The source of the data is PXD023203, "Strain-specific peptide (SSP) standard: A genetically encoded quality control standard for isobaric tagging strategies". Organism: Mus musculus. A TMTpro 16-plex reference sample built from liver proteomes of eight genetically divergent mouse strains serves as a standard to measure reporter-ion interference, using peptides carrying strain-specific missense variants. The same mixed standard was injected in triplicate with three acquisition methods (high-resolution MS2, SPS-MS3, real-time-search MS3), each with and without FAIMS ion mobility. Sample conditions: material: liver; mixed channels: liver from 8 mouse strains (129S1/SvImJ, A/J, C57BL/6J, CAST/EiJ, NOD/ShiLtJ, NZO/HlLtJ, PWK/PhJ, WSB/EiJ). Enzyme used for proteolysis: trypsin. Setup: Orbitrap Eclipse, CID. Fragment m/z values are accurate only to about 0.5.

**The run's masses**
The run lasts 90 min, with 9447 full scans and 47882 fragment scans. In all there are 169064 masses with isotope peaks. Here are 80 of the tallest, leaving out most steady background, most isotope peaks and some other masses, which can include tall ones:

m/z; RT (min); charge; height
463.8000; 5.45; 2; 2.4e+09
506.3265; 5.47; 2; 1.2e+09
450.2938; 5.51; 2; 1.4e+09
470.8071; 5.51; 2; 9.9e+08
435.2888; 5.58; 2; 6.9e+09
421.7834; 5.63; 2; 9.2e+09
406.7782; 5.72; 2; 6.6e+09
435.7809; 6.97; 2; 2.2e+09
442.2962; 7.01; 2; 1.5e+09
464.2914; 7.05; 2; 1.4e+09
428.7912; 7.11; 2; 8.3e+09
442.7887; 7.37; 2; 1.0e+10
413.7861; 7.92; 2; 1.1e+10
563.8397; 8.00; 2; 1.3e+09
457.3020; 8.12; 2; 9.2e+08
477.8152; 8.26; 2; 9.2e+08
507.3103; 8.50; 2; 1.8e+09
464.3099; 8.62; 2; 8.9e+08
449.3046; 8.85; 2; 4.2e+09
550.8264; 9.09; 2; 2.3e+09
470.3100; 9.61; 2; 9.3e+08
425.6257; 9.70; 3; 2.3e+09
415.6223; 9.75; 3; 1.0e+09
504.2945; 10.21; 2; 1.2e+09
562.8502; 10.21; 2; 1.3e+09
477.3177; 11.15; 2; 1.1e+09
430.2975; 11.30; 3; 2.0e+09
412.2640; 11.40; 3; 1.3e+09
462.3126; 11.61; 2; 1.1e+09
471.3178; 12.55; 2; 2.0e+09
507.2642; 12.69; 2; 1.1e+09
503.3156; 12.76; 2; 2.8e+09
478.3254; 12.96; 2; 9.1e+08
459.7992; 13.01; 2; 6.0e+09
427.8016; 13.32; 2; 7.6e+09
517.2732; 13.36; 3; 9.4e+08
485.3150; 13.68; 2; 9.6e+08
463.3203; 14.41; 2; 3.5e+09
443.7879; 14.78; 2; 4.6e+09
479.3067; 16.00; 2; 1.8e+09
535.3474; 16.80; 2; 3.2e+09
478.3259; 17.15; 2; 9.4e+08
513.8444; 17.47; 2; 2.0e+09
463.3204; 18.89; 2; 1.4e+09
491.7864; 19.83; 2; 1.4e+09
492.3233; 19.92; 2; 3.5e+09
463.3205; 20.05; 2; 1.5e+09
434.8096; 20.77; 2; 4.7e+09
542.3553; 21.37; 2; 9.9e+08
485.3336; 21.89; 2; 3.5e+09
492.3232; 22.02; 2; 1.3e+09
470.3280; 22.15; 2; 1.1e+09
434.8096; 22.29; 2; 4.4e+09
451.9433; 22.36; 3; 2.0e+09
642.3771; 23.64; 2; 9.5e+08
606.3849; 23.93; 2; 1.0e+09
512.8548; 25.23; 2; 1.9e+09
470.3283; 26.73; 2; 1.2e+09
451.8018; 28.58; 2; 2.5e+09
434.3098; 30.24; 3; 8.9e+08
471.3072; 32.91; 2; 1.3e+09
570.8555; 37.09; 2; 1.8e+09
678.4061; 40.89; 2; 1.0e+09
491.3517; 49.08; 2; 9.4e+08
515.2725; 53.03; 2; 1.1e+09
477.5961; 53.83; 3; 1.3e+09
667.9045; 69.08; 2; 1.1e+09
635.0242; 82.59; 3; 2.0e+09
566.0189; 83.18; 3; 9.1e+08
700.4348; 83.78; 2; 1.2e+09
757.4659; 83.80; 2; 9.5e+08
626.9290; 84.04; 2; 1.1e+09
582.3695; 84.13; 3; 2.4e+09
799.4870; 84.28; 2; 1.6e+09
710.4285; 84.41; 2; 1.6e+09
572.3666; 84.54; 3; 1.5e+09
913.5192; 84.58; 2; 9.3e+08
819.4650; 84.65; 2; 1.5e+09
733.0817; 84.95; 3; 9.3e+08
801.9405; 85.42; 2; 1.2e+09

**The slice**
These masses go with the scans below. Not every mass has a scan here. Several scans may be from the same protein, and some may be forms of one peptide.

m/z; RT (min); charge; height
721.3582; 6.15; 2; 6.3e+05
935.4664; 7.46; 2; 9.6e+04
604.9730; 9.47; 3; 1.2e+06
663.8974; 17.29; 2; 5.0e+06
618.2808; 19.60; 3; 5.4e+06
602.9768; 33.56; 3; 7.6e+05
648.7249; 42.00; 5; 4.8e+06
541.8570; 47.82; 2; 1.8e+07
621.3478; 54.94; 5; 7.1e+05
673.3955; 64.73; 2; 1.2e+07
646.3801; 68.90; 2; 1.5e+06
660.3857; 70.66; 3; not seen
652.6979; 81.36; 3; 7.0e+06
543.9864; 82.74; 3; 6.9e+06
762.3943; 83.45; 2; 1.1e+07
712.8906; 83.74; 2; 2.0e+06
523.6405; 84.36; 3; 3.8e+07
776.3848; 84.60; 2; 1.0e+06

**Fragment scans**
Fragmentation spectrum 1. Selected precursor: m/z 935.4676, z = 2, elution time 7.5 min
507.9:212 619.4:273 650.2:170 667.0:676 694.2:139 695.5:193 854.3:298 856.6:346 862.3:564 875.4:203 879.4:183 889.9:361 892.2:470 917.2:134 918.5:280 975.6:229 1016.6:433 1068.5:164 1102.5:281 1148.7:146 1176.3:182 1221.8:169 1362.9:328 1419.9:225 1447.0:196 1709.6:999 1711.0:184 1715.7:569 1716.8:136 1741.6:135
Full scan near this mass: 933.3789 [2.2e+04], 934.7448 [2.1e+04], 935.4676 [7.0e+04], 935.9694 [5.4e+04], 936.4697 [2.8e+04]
Marked peaks:
619.4: y3-18
650.2: b3
694.2: y4
854.3: y5
862.3: b5-17
879.4: b5
1016.6: b6
1102.5: y7-17
1176.3: b7
Peptide: [TMTpro]-TEDTQHC[Carbamidomethyl]GEGK[TMTpro] (99%)
Protein: Sodium-coupled neutral amino acid transporter 3 (Slc38a3, Q9DCP2)

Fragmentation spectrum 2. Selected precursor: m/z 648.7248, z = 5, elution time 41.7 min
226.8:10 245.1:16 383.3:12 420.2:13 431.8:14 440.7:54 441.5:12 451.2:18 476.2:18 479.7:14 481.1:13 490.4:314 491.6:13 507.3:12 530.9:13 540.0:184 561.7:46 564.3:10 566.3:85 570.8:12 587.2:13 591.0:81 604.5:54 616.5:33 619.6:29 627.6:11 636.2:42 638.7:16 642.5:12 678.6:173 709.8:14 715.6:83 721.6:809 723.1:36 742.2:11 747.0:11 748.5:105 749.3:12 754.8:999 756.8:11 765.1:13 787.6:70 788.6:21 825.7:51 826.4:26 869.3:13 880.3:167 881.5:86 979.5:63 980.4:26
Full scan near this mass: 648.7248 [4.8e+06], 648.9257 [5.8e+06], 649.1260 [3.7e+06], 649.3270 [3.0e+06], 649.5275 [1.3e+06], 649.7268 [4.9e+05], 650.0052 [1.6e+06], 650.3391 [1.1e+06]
Marked peaks:
440.7: b5^2+
490.4: b6^2+
540.0: b7^2+
636.2: b3
678.6: y15^3+
715.6: y16-18^3+ or y16-17^3+
721.6: y16^3+
748.5: y17-18^3+
754.8: y17^3+
787.6: y18^3+
825.7: y19^3+
880.3: b5
881.5: b5 isotope
979.5: b6
980.4: b6 isotope
Peptide: [TMTpro]-DSEEDVVETPAVSHDEHTHQEIK[TMTpro] (99%)
Protein: Lipoamide acyltransferase component of branched-chain alpha-keto acid dehydrogenase complex, mitochondrial (Dbt, P53395)

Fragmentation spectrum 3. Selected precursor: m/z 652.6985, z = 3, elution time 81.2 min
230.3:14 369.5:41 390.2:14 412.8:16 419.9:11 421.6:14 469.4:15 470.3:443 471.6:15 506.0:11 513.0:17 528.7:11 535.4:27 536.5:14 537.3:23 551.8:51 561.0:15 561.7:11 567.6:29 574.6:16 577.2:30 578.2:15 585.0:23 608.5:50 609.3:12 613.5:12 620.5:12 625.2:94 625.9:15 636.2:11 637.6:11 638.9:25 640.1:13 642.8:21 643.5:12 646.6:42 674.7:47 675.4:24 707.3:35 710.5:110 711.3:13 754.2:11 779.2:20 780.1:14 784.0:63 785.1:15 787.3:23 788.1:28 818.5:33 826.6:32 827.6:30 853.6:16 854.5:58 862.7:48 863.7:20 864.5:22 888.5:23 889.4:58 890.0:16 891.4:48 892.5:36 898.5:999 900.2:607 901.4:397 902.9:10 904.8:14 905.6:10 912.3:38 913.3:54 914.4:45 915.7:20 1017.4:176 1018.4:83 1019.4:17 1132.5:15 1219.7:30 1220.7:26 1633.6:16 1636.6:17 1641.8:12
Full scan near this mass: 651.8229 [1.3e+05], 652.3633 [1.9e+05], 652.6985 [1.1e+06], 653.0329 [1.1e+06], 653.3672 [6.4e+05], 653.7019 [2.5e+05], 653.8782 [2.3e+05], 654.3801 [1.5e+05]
Marked peaks:
369.5: b1^2+
470.3: b3^2+
537.3: y5
551.8: b4^2+
608.5: y6
625.2: b5^2+
707.3: y7
710.5: b7^2+
784.0: b8^2+
818.5: b9-18^2+
854.5: y8
891.4: b11^2+
1017.4: y9
1018.4: y9 isotope
1219.7: y11
1220.7: y11 isotope
Peptide: [TMTpro]-K[TMTpro]SDYFVAFSAGR (99%)
Protein: Cytochrome P450 2C70 (Cyp2c70, Q91W64)

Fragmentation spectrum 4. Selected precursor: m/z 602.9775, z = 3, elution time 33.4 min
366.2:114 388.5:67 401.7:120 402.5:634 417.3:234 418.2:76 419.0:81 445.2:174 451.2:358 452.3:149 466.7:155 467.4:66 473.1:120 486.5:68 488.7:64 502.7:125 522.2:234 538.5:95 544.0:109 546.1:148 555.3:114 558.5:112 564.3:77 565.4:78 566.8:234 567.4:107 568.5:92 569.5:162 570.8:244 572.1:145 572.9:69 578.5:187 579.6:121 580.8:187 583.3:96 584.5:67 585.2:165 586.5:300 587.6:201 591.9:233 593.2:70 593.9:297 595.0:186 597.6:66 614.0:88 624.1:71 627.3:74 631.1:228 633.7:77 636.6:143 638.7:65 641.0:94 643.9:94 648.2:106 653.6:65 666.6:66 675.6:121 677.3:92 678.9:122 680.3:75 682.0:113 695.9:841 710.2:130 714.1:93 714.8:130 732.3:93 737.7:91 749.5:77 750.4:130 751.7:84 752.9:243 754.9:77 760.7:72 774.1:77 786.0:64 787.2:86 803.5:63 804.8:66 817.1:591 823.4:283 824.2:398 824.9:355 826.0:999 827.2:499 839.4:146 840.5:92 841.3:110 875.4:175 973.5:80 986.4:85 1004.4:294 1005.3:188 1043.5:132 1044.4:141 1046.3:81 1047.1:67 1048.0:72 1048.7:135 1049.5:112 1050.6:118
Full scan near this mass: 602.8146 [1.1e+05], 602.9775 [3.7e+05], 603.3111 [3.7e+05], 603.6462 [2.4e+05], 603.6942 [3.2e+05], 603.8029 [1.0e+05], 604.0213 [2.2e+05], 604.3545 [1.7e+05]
Marked peaks:
402.5: b4^2+ or y6^2+
417.3: y3
418.2: y3 isotope
502.7: y8^2+ or b6^2+
546.1: y4
566.8: b7^2+
695.9: b9^2+
803.5: b4
817.1: b11^2+
875.4: y7
1004.4: y8
1005.3: y8 isotope
Peptide: [TMTpro]-RQVDEAEEEIER (95%)
Protein: Cingulin (Cgn, P59242)

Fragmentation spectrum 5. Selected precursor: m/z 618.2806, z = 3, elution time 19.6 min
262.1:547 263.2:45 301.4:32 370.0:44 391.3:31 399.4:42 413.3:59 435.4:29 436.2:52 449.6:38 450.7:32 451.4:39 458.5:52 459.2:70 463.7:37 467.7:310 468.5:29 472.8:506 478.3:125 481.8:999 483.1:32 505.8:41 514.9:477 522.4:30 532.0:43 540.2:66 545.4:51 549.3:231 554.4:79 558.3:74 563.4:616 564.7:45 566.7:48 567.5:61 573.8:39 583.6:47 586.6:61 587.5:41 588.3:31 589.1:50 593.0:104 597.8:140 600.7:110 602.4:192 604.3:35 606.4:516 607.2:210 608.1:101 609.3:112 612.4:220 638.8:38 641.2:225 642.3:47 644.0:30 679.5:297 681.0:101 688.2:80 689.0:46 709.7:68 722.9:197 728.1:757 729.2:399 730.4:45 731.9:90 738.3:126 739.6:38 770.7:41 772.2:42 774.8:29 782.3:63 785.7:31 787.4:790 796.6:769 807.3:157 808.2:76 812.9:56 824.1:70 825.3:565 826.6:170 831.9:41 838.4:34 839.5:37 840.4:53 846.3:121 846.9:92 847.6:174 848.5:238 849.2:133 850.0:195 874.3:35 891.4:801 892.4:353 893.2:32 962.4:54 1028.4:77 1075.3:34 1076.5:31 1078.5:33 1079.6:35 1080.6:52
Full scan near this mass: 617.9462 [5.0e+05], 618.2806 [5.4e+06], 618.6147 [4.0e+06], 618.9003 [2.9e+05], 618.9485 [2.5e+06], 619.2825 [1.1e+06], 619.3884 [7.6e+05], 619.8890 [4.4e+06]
Marked peaks:
262.1: y2
436.2: b1
478.3: y4
481.8: b6^2+
514.9: y8^2+
549.3: y9-18^2+ or b2-18
558.3: y9^2+
563.4: b7^2+
597.8: b8-18^2+
612.4: precursor-18^3+
641.2: y5
642.3: y5 isotope
688.2: b9^2+
722.9: b10-18^2+
728.1: y6
729.2: y6 isotope
731.9: b10^2+
738.3: b4
787.4: b11-18^2+
796.6: b11^2+
807.3: b5-18
808.2: b5-18 isotope
825.3: b5
891.4: y7
892.4: y7 isotope
962.4: b6
1028.4: y8
Peptide: [TMTpro]-MMNGSHYSYSESR (99%)
Protein: Parkinson disease protein 7 homolog (Park7, Q99LX0)

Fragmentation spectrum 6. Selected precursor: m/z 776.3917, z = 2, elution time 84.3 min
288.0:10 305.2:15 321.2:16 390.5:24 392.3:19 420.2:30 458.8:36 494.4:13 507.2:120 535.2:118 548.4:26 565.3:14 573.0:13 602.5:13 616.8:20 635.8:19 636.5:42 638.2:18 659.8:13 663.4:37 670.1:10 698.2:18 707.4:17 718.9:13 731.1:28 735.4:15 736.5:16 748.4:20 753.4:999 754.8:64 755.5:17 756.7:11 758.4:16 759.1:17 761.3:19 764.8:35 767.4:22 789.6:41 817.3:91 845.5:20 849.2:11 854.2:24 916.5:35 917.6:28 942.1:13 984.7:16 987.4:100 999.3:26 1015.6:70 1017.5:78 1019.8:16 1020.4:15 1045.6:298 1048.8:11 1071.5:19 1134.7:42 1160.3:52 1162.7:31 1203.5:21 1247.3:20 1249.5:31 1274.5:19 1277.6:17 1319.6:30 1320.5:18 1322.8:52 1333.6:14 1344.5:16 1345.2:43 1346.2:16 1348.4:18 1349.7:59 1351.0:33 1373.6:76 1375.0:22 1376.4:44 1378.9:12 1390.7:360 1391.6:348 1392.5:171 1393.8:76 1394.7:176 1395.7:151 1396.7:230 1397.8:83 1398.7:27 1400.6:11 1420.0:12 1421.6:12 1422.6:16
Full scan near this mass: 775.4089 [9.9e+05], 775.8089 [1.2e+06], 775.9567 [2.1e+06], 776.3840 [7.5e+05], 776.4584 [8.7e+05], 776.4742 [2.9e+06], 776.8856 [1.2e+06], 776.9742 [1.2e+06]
Marked peaks:
507.2: b2
767.4: precursor-18^2+
817.3: b4
916.5: b5
987.4: b6
1045.6: y9
1134.7: b7
1160.3: y10
1249.5: b8
Peptide: [TMTpro]-SDYFVAFS[Formyl]AGR (35%)
Protein: Cytochrome P450 2C70 (Cyp2c70, Q91W64), if the peptide is right

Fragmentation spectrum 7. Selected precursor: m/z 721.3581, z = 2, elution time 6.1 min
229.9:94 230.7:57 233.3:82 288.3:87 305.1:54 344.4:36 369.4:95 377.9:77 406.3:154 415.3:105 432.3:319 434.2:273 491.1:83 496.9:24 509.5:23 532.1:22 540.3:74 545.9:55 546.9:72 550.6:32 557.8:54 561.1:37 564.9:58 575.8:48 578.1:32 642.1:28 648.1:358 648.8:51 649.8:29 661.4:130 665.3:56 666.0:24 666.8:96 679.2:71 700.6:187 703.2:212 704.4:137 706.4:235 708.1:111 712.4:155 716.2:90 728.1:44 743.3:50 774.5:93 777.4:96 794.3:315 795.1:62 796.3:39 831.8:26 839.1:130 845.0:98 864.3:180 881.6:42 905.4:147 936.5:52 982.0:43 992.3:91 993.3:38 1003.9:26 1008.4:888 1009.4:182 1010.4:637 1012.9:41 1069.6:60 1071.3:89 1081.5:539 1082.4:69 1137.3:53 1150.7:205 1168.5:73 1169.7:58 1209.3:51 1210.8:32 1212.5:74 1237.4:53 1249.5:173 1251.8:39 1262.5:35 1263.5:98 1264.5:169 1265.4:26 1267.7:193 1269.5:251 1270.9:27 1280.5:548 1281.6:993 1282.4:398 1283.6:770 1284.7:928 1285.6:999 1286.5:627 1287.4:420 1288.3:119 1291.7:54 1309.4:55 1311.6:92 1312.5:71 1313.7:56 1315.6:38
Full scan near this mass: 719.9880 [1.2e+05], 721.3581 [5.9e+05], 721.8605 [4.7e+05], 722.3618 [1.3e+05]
Marked peaks:
406.3: a1
415.3: y4-17
432.3: y4
434.2: b1
491.1: b2
648.1: y6
665.3: b4
712.4: precursor-18^2+
777.4: y7
794.3: b5
864.3: y8
1008.4: y10
1009.4: y10 isotope
1010.4: b7
1081.5: b8
1082.4: b8 isotope
1168.5: b9
1169.7: b9 isotope
1249.5: b10-18
Peptide: [TMTpro]-EGSSESEASVR (99%)
Protein: Cingulin (Cgn, P59242)

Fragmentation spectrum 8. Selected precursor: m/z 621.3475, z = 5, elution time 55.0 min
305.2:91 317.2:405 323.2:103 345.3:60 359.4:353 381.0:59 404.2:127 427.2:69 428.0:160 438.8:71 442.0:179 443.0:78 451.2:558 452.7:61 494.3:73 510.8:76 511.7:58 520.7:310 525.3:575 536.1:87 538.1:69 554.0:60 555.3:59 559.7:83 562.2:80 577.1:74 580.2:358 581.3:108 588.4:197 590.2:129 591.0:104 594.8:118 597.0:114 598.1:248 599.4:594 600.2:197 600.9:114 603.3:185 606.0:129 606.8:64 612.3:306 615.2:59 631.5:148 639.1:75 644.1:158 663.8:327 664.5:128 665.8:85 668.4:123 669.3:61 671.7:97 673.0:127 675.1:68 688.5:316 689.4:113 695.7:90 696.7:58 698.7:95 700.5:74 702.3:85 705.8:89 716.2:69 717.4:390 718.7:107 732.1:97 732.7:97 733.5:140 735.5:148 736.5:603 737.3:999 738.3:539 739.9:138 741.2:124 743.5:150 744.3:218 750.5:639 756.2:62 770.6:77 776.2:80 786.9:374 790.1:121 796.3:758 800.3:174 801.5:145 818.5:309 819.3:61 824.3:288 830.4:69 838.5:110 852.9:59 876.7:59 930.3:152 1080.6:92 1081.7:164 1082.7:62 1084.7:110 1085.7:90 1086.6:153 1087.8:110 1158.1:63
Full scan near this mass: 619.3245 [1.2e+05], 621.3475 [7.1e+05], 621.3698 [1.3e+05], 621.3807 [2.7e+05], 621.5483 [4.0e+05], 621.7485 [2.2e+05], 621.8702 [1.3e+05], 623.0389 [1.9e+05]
Marked peaks: no ion series assigned
Peptide: no confident match

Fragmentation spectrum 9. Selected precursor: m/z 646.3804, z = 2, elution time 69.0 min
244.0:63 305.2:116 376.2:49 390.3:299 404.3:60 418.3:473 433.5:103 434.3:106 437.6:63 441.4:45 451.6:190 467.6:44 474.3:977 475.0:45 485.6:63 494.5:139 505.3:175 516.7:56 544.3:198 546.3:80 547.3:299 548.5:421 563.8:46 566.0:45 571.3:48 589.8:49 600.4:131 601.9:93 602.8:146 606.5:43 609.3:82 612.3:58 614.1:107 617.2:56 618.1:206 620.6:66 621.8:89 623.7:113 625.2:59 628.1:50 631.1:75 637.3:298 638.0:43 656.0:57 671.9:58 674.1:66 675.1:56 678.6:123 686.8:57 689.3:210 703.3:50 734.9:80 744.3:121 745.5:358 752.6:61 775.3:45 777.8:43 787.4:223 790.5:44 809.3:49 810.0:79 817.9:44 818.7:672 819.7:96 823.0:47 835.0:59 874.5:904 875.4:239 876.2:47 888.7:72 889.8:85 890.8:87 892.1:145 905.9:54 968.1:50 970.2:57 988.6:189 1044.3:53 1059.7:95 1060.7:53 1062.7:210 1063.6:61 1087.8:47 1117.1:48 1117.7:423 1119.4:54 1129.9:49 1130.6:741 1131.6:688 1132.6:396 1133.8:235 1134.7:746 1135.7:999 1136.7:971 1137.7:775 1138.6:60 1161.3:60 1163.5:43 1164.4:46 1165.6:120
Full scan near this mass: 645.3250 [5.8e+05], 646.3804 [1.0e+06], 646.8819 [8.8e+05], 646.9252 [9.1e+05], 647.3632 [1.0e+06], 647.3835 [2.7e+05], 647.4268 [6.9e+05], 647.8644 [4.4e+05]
Marked peaks:
390.3: a1
418.3: b1
474.3: y4
505.3: b2
600.4: b3-18
637.3: precursor-18^2+
689.3: b4
787.4: y7
818.7: b5
819.7: b5 isotope
874.5: y8
988.6: b7
1117.7: b8
Peptide: [TMTpro]-ISIAEGIER (99%)
Protein: Desmoplakin (Dsp, E9Q557)

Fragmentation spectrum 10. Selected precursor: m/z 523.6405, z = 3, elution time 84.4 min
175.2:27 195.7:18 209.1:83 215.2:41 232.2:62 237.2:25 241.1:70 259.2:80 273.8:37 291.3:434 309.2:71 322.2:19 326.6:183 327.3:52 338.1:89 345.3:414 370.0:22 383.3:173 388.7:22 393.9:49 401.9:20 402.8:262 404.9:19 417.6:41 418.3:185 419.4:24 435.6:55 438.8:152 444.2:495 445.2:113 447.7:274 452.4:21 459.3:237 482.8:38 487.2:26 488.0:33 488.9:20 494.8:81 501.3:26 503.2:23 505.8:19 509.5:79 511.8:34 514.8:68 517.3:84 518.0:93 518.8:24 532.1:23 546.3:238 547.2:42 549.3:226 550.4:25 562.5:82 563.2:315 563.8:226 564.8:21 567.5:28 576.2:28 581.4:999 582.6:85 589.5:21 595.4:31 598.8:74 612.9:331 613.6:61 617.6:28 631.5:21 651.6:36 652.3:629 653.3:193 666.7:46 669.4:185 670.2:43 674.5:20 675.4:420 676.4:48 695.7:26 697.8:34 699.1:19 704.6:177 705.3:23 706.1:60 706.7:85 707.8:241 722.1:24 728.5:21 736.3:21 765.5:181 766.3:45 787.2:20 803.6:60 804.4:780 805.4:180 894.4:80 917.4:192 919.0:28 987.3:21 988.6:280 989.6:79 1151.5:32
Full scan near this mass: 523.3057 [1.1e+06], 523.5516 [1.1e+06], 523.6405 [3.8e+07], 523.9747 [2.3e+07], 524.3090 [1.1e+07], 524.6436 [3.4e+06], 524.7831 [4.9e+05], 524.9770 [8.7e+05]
Marked peaks:
175.2: y1
232.2: y2
291.3: y5^2+
326.6: y6^2+
338.1: b3^2+
345.3: y3
383.3: y7^2+
402.8: b4^2+
418.3: b1
419.4: b1 isotope
438.8: y8-18^2+
444.2: y4
445.2: y4 isotope
447.7: y8^2+
459.3: b5^2+
494.8: b6^2+
518.0: precursor-18^3+
546.3: b2
547.2: b2 isotope
563.2: b7^2+
581.4: y5
612.9: b8^2+
652.3: y6
653.3: y6 isotope
669.4: b9^2+
675.4: b3
676.4: b3 isotope
765.5: y7
766.3: y7 isotope
804.4: b4
805.4: b4 isotope
894.4: y8
917.4: b5
988.6: b6
989.6: b6 isotope
1151.5: y10
Peptide: [TMTpro]-IQEEIAHVIGR (99%)
Protein: Cytochrome P450 2C70 (Cyp2c70, Q91W64)

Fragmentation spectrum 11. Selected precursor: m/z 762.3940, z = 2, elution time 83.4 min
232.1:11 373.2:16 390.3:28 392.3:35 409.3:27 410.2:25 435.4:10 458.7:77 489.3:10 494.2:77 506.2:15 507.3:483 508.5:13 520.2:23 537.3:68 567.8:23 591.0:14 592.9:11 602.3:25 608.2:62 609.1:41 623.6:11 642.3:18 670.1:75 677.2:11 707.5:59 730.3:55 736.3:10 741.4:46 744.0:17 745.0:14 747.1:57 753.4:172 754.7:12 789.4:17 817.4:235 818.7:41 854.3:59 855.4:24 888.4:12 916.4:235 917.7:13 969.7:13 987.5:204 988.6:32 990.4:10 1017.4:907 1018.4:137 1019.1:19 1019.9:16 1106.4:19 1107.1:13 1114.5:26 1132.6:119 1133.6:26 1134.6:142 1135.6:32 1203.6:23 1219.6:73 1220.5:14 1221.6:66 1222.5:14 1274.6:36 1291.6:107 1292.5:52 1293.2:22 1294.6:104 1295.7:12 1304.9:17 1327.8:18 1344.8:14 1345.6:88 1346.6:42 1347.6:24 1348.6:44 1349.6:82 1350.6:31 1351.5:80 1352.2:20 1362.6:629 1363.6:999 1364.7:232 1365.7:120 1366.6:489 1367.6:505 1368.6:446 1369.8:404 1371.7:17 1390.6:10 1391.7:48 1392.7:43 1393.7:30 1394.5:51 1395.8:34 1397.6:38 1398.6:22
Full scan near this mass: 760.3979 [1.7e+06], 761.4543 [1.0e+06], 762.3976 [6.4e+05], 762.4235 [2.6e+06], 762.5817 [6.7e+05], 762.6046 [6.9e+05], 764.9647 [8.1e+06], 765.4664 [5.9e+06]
Compared with scan 3, the neutral mass is about 432.30 Da lighter. Shared peaks include that scan's y5, y6, y7 and y9.
Marked peaks:
232.1: y2
390.3: y4
392.3: b1
507.3: b2
520.2: y5-17
537.3: y5
608.2: y6
707.5: y7
753.4: precursor-18^2+
817.4: b4
916.4: b5
987.5: b6
988.6: b6 isotope
1017.4: y9
1018.4: y9 isotope
1114.5: y10-18
1132.6: y10
1133.6: y10 isotope
1134.6: b7
1135.6: b7 isotope
1203.6: b8-18
1221.6: b8
1222.5: b8 isotope
1274.6: b9-18
1349.6: b10
1350.6: b10 isotope
Peptide: [TMTpro]-SDYFVAFSAGR (99%)
Protein: Cytochrome P450 2C70 (Cyp2c70, Q91W64)

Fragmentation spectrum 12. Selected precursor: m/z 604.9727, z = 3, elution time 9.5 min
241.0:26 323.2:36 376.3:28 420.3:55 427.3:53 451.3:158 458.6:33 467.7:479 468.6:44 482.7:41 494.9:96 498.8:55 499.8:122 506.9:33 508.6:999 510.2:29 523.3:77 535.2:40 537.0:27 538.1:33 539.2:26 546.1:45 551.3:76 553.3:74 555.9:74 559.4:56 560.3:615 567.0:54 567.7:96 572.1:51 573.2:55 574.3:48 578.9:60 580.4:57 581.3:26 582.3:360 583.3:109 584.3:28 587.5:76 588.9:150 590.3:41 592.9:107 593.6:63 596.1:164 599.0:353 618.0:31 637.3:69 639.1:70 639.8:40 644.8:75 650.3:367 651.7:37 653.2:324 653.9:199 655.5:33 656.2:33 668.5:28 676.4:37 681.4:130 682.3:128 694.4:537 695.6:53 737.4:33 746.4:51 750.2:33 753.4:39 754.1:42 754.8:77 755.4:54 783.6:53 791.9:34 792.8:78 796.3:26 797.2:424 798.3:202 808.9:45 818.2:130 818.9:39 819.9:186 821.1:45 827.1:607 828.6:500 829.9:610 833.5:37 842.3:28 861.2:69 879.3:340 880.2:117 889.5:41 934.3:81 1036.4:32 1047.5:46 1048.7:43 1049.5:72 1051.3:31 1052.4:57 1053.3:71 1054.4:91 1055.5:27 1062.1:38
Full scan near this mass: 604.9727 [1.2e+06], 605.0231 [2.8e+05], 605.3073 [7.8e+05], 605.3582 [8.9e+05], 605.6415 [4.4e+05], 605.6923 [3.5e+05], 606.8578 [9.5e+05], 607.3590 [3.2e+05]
Relative to scan 1, the neutral mass is about 57.02 Da lighter. Shared peaks include scan 1's b3, b5 and y4. Moved by the same mass: scan 1's y5 to 797.2.
Marked peaks:
451.3: y1
467.7: y6^2+
499.8: b6-18^2+
508.6: b6^2+ or y2
535.2: b2
560.3: b7^2+
582.3: y8^2+
588.9: b8^2+
599.0: precursor-18^3+
637.3: y3
650.3: b3
653.2: b9^2+
694.4: y4
797.2: y5
798.3: y5 isotope
879.3: b5
880.2: b5 isotope
934.3: y6
Peptide: [TMTpro]-TEDTQHCGEGK[TMTpro] (99%)
Protein: Sodium-coupled neutral amino acid transporter 3 (Slc38a3, Q9DCP2)

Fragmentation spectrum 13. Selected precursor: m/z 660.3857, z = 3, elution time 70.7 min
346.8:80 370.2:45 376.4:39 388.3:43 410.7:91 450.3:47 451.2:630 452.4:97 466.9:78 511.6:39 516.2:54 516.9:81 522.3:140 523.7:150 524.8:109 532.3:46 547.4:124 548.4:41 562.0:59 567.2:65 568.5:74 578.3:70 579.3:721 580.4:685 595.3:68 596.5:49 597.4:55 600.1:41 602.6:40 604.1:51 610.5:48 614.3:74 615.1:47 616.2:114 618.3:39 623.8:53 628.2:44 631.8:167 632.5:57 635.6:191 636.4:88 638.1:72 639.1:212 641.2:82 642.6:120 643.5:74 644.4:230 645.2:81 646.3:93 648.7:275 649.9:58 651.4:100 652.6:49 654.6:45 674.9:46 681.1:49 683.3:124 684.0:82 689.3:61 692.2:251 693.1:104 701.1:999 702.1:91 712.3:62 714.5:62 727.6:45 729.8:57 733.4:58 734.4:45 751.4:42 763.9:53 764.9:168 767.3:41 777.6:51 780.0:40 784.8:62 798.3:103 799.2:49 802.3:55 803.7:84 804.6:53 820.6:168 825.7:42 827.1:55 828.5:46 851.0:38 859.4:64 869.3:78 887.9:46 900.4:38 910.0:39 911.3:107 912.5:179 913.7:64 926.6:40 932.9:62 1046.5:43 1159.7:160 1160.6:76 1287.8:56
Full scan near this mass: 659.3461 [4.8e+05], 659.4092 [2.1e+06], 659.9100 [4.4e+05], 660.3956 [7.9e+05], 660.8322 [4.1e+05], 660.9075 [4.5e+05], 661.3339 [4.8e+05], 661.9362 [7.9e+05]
Marked peaks:
410.7: y4^2+
451.2: y1
452.4: y1 isotope
523.7: b6^2+
547.4: b2
548.4: b2 isotope
579.3: y2
644.4: b8^2+
701.1: b9^2+
820.6: y4
1046.5: b6
1159.7: b7
1160.6: b7 isotope
1287.8: b8
Peptide: [TMTpro]-ELEQQNLQLQK[TMTpro] (99%)
Protein: Cingulin (Cgn, P59242)

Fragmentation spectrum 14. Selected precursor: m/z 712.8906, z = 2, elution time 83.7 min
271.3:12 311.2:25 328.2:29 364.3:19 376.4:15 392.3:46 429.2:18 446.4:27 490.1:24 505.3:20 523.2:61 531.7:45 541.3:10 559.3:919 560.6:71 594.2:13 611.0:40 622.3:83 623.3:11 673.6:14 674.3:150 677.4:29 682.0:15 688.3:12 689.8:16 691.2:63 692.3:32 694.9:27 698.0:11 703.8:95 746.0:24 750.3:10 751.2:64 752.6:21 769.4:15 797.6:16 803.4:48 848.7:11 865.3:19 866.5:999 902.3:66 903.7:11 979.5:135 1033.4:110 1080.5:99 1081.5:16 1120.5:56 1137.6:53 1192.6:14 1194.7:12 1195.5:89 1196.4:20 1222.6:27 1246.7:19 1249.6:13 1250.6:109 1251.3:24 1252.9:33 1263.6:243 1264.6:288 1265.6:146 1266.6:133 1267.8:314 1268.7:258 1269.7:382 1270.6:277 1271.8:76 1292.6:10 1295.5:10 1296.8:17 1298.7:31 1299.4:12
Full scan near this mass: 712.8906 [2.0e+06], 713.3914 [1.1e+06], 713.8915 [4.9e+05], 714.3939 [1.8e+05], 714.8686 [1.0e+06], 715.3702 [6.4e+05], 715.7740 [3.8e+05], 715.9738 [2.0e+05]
Marked peaks:
328.2: y3-17
392.3: b1
446.4: y4
505.3: b2-18
523.2: b2
559.3: y5
622.3: b3
623.3: b3 isotope
674.3: y6
703.8: precursor-18^2+
751.2: b4
803.4: y7
866.5: b5
979.5: b6
1033.4: y9
1080.5: b7
1081.5: b7 isotope
1120.5: b8-17
1137.6: b8
1222.6: a9
1250.6: b9
Peptide: [TMTpro]-SMVEDITGLR (99%)
Protein: Desmoplakin (Dsp, E9Q557)

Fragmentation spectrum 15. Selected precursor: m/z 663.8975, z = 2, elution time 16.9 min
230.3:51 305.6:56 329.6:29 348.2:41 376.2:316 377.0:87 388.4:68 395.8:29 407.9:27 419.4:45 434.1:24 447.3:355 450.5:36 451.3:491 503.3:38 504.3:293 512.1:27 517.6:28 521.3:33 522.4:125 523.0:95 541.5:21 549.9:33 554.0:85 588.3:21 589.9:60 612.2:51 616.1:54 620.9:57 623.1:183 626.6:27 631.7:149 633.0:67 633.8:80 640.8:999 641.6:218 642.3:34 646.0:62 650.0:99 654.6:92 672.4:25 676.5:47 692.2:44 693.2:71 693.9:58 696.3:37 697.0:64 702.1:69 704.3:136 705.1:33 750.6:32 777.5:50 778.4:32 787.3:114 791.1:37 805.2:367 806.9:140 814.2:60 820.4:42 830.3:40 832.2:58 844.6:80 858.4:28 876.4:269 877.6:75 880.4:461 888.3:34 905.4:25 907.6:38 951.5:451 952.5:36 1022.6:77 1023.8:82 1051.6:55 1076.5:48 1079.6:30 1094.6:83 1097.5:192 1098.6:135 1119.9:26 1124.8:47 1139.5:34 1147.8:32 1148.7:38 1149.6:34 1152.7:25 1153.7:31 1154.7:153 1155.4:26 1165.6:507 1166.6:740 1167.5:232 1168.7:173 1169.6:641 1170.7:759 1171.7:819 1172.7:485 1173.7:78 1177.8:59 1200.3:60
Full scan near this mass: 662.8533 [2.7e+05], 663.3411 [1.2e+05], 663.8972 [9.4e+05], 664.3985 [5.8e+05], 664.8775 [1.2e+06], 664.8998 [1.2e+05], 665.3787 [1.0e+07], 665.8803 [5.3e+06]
Marked peaks:
348.2: a1
376.2: b1
447.3: b2
451.3: y1
504.3: b3
522.4: y2
654.6: precursor-18^2+
704.3: b5
705.1: b5 isotope
787.3: b6-18
805.2: b6
858.4: b7-18
876.4: b7
880.4: y6
951.5: y7
952.5: y7 isotope
Peptide: [TMTpro]-AAGT[Formyl]ATAK[TMTpro] (90%)
Protein: Histone H1.4 (H1-4, P43274)

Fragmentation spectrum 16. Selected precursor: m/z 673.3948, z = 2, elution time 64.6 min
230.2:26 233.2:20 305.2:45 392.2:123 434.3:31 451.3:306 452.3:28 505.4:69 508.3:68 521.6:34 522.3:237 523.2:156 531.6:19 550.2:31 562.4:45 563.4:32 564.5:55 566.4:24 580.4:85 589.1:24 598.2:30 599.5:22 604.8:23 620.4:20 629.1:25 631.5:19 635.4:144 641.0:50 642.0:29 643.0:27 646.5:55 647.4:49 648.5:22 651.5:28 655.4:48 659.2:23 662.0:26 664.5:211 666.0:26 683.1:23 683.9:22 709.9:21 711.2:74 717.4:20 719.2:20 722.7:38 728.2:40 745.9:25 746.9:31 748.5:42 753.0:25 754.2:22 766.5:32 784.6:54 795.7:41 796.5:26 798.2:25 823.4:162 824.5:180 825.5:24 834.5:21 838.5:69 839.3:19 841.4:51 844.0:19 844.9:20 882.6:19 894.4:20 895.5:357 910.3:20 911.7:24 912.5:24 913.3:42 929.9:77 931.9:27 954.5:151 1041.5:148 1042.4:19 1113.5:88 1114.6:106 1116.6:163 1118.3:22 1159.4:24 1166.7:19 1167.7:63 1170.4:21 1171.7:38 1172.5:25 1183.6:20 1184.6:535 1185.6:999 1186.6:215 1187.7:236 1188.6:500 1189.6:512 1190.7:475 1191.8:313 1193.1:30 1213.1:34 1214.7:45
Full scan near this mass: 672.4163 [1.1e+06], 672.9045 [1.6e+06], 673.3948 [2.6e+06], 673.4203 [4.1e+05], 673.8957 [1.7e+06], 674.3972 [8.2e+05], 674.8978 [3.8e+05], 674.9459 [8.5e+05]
Marked peaks:
392.2: b1
434.3: y1-17
451.3: y1
452.3: y1 isotope
522.3: y2
562.4: b3-18
580.4: b3
635.4: y3
664.5: precursor-18^2+
711.2: b4
766.5: y4
823.4: y5
824.5: b5
825.5: b5 isotope
895.5: b6
954.5: y6
Peptide: [TMTpro]-SMGMLAK[TMTpro] (99%)
Protein: Cytochrome P450 2C70 (Cyp2c70, Q91W64)

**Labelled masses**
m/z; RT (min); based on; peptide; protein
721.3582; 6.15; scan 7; [TMTpro]-EGSSESEASVR; Cgn
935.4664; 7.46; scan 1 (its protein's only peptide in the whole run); [TMTpro]-TEDTQHC[Carbamidomethyl]GEGK[TMTpro]; Slc38a3 (rests on one peptide)
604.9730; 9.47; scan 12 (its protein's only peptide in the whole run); [TMTpro]-TEDTQHCGEGK[TMTpro]; Slc38a3 (rests on one peptide)
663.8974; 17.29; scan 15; [TMTpro]-AAGT[Formyl]ATAK[TMTpro]; H1-4
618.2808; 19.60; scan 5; [TMTpro]-MMNGSHYSYSESR; Park7
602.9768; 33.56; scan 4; [TMTpro]-RQVDEAEEEIER; Cgn
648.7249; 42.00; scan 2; [TMTpro]-DSEEDVVETPAVSHDEHTHQEIK[TMTpro]; Dbt
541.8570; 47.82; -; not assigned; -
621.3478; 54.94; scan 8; not assigned; -
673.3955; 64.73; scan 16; [TMTpro]-SMGMLAK[TMTpro]; Cyp2c70
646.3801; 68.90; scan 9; [TMTpro]-ISIAEGIER; Dsp
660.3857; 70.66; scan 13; [TMTpro]-ELEQQNLQLQK[TMTpro]; Cgn
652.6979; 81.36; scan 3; [TMTpro]-K[TMTpro]SDYFVAFSAGR; Cyp2c70
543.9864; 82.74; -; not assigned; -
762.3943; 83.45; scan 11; [TMTpro]-SDYFVAFSAGR; Cyp2c70
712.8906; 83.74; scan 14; [TMTpro]-SMVEDITGLR; Dsp
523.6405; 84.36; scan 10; [TMTpro]-IQEEIAHVIGR; Cyp2c70
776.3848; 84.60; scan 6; [TMTpro]-SDYFVAFS[Formyl]AGR (only a guess); Cyp2c70, if the peptide is right

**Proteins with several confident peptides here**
- Scans 3, 10, 11 and 16: 4 peptides of Cytochrome P450 2C70 (Cyp2c70, Q91W64). These scans cover residues 53-59, 322-332 and 420-431 of its 489 residues. Scan 6 may belong here too.
- Scans 4, 7 and 13: 3 peptides of Cingulin (Cgn, P59242). These scans cover residues 312-322, 666-676 and 1100-1111 of its 1191 residues.
- Scans 9 and 14: 2 peptides of Desmoplakin (Dsp, E9Q557). These scans cover residues 2643-2651 and 2804-2813 of its 2883 residues.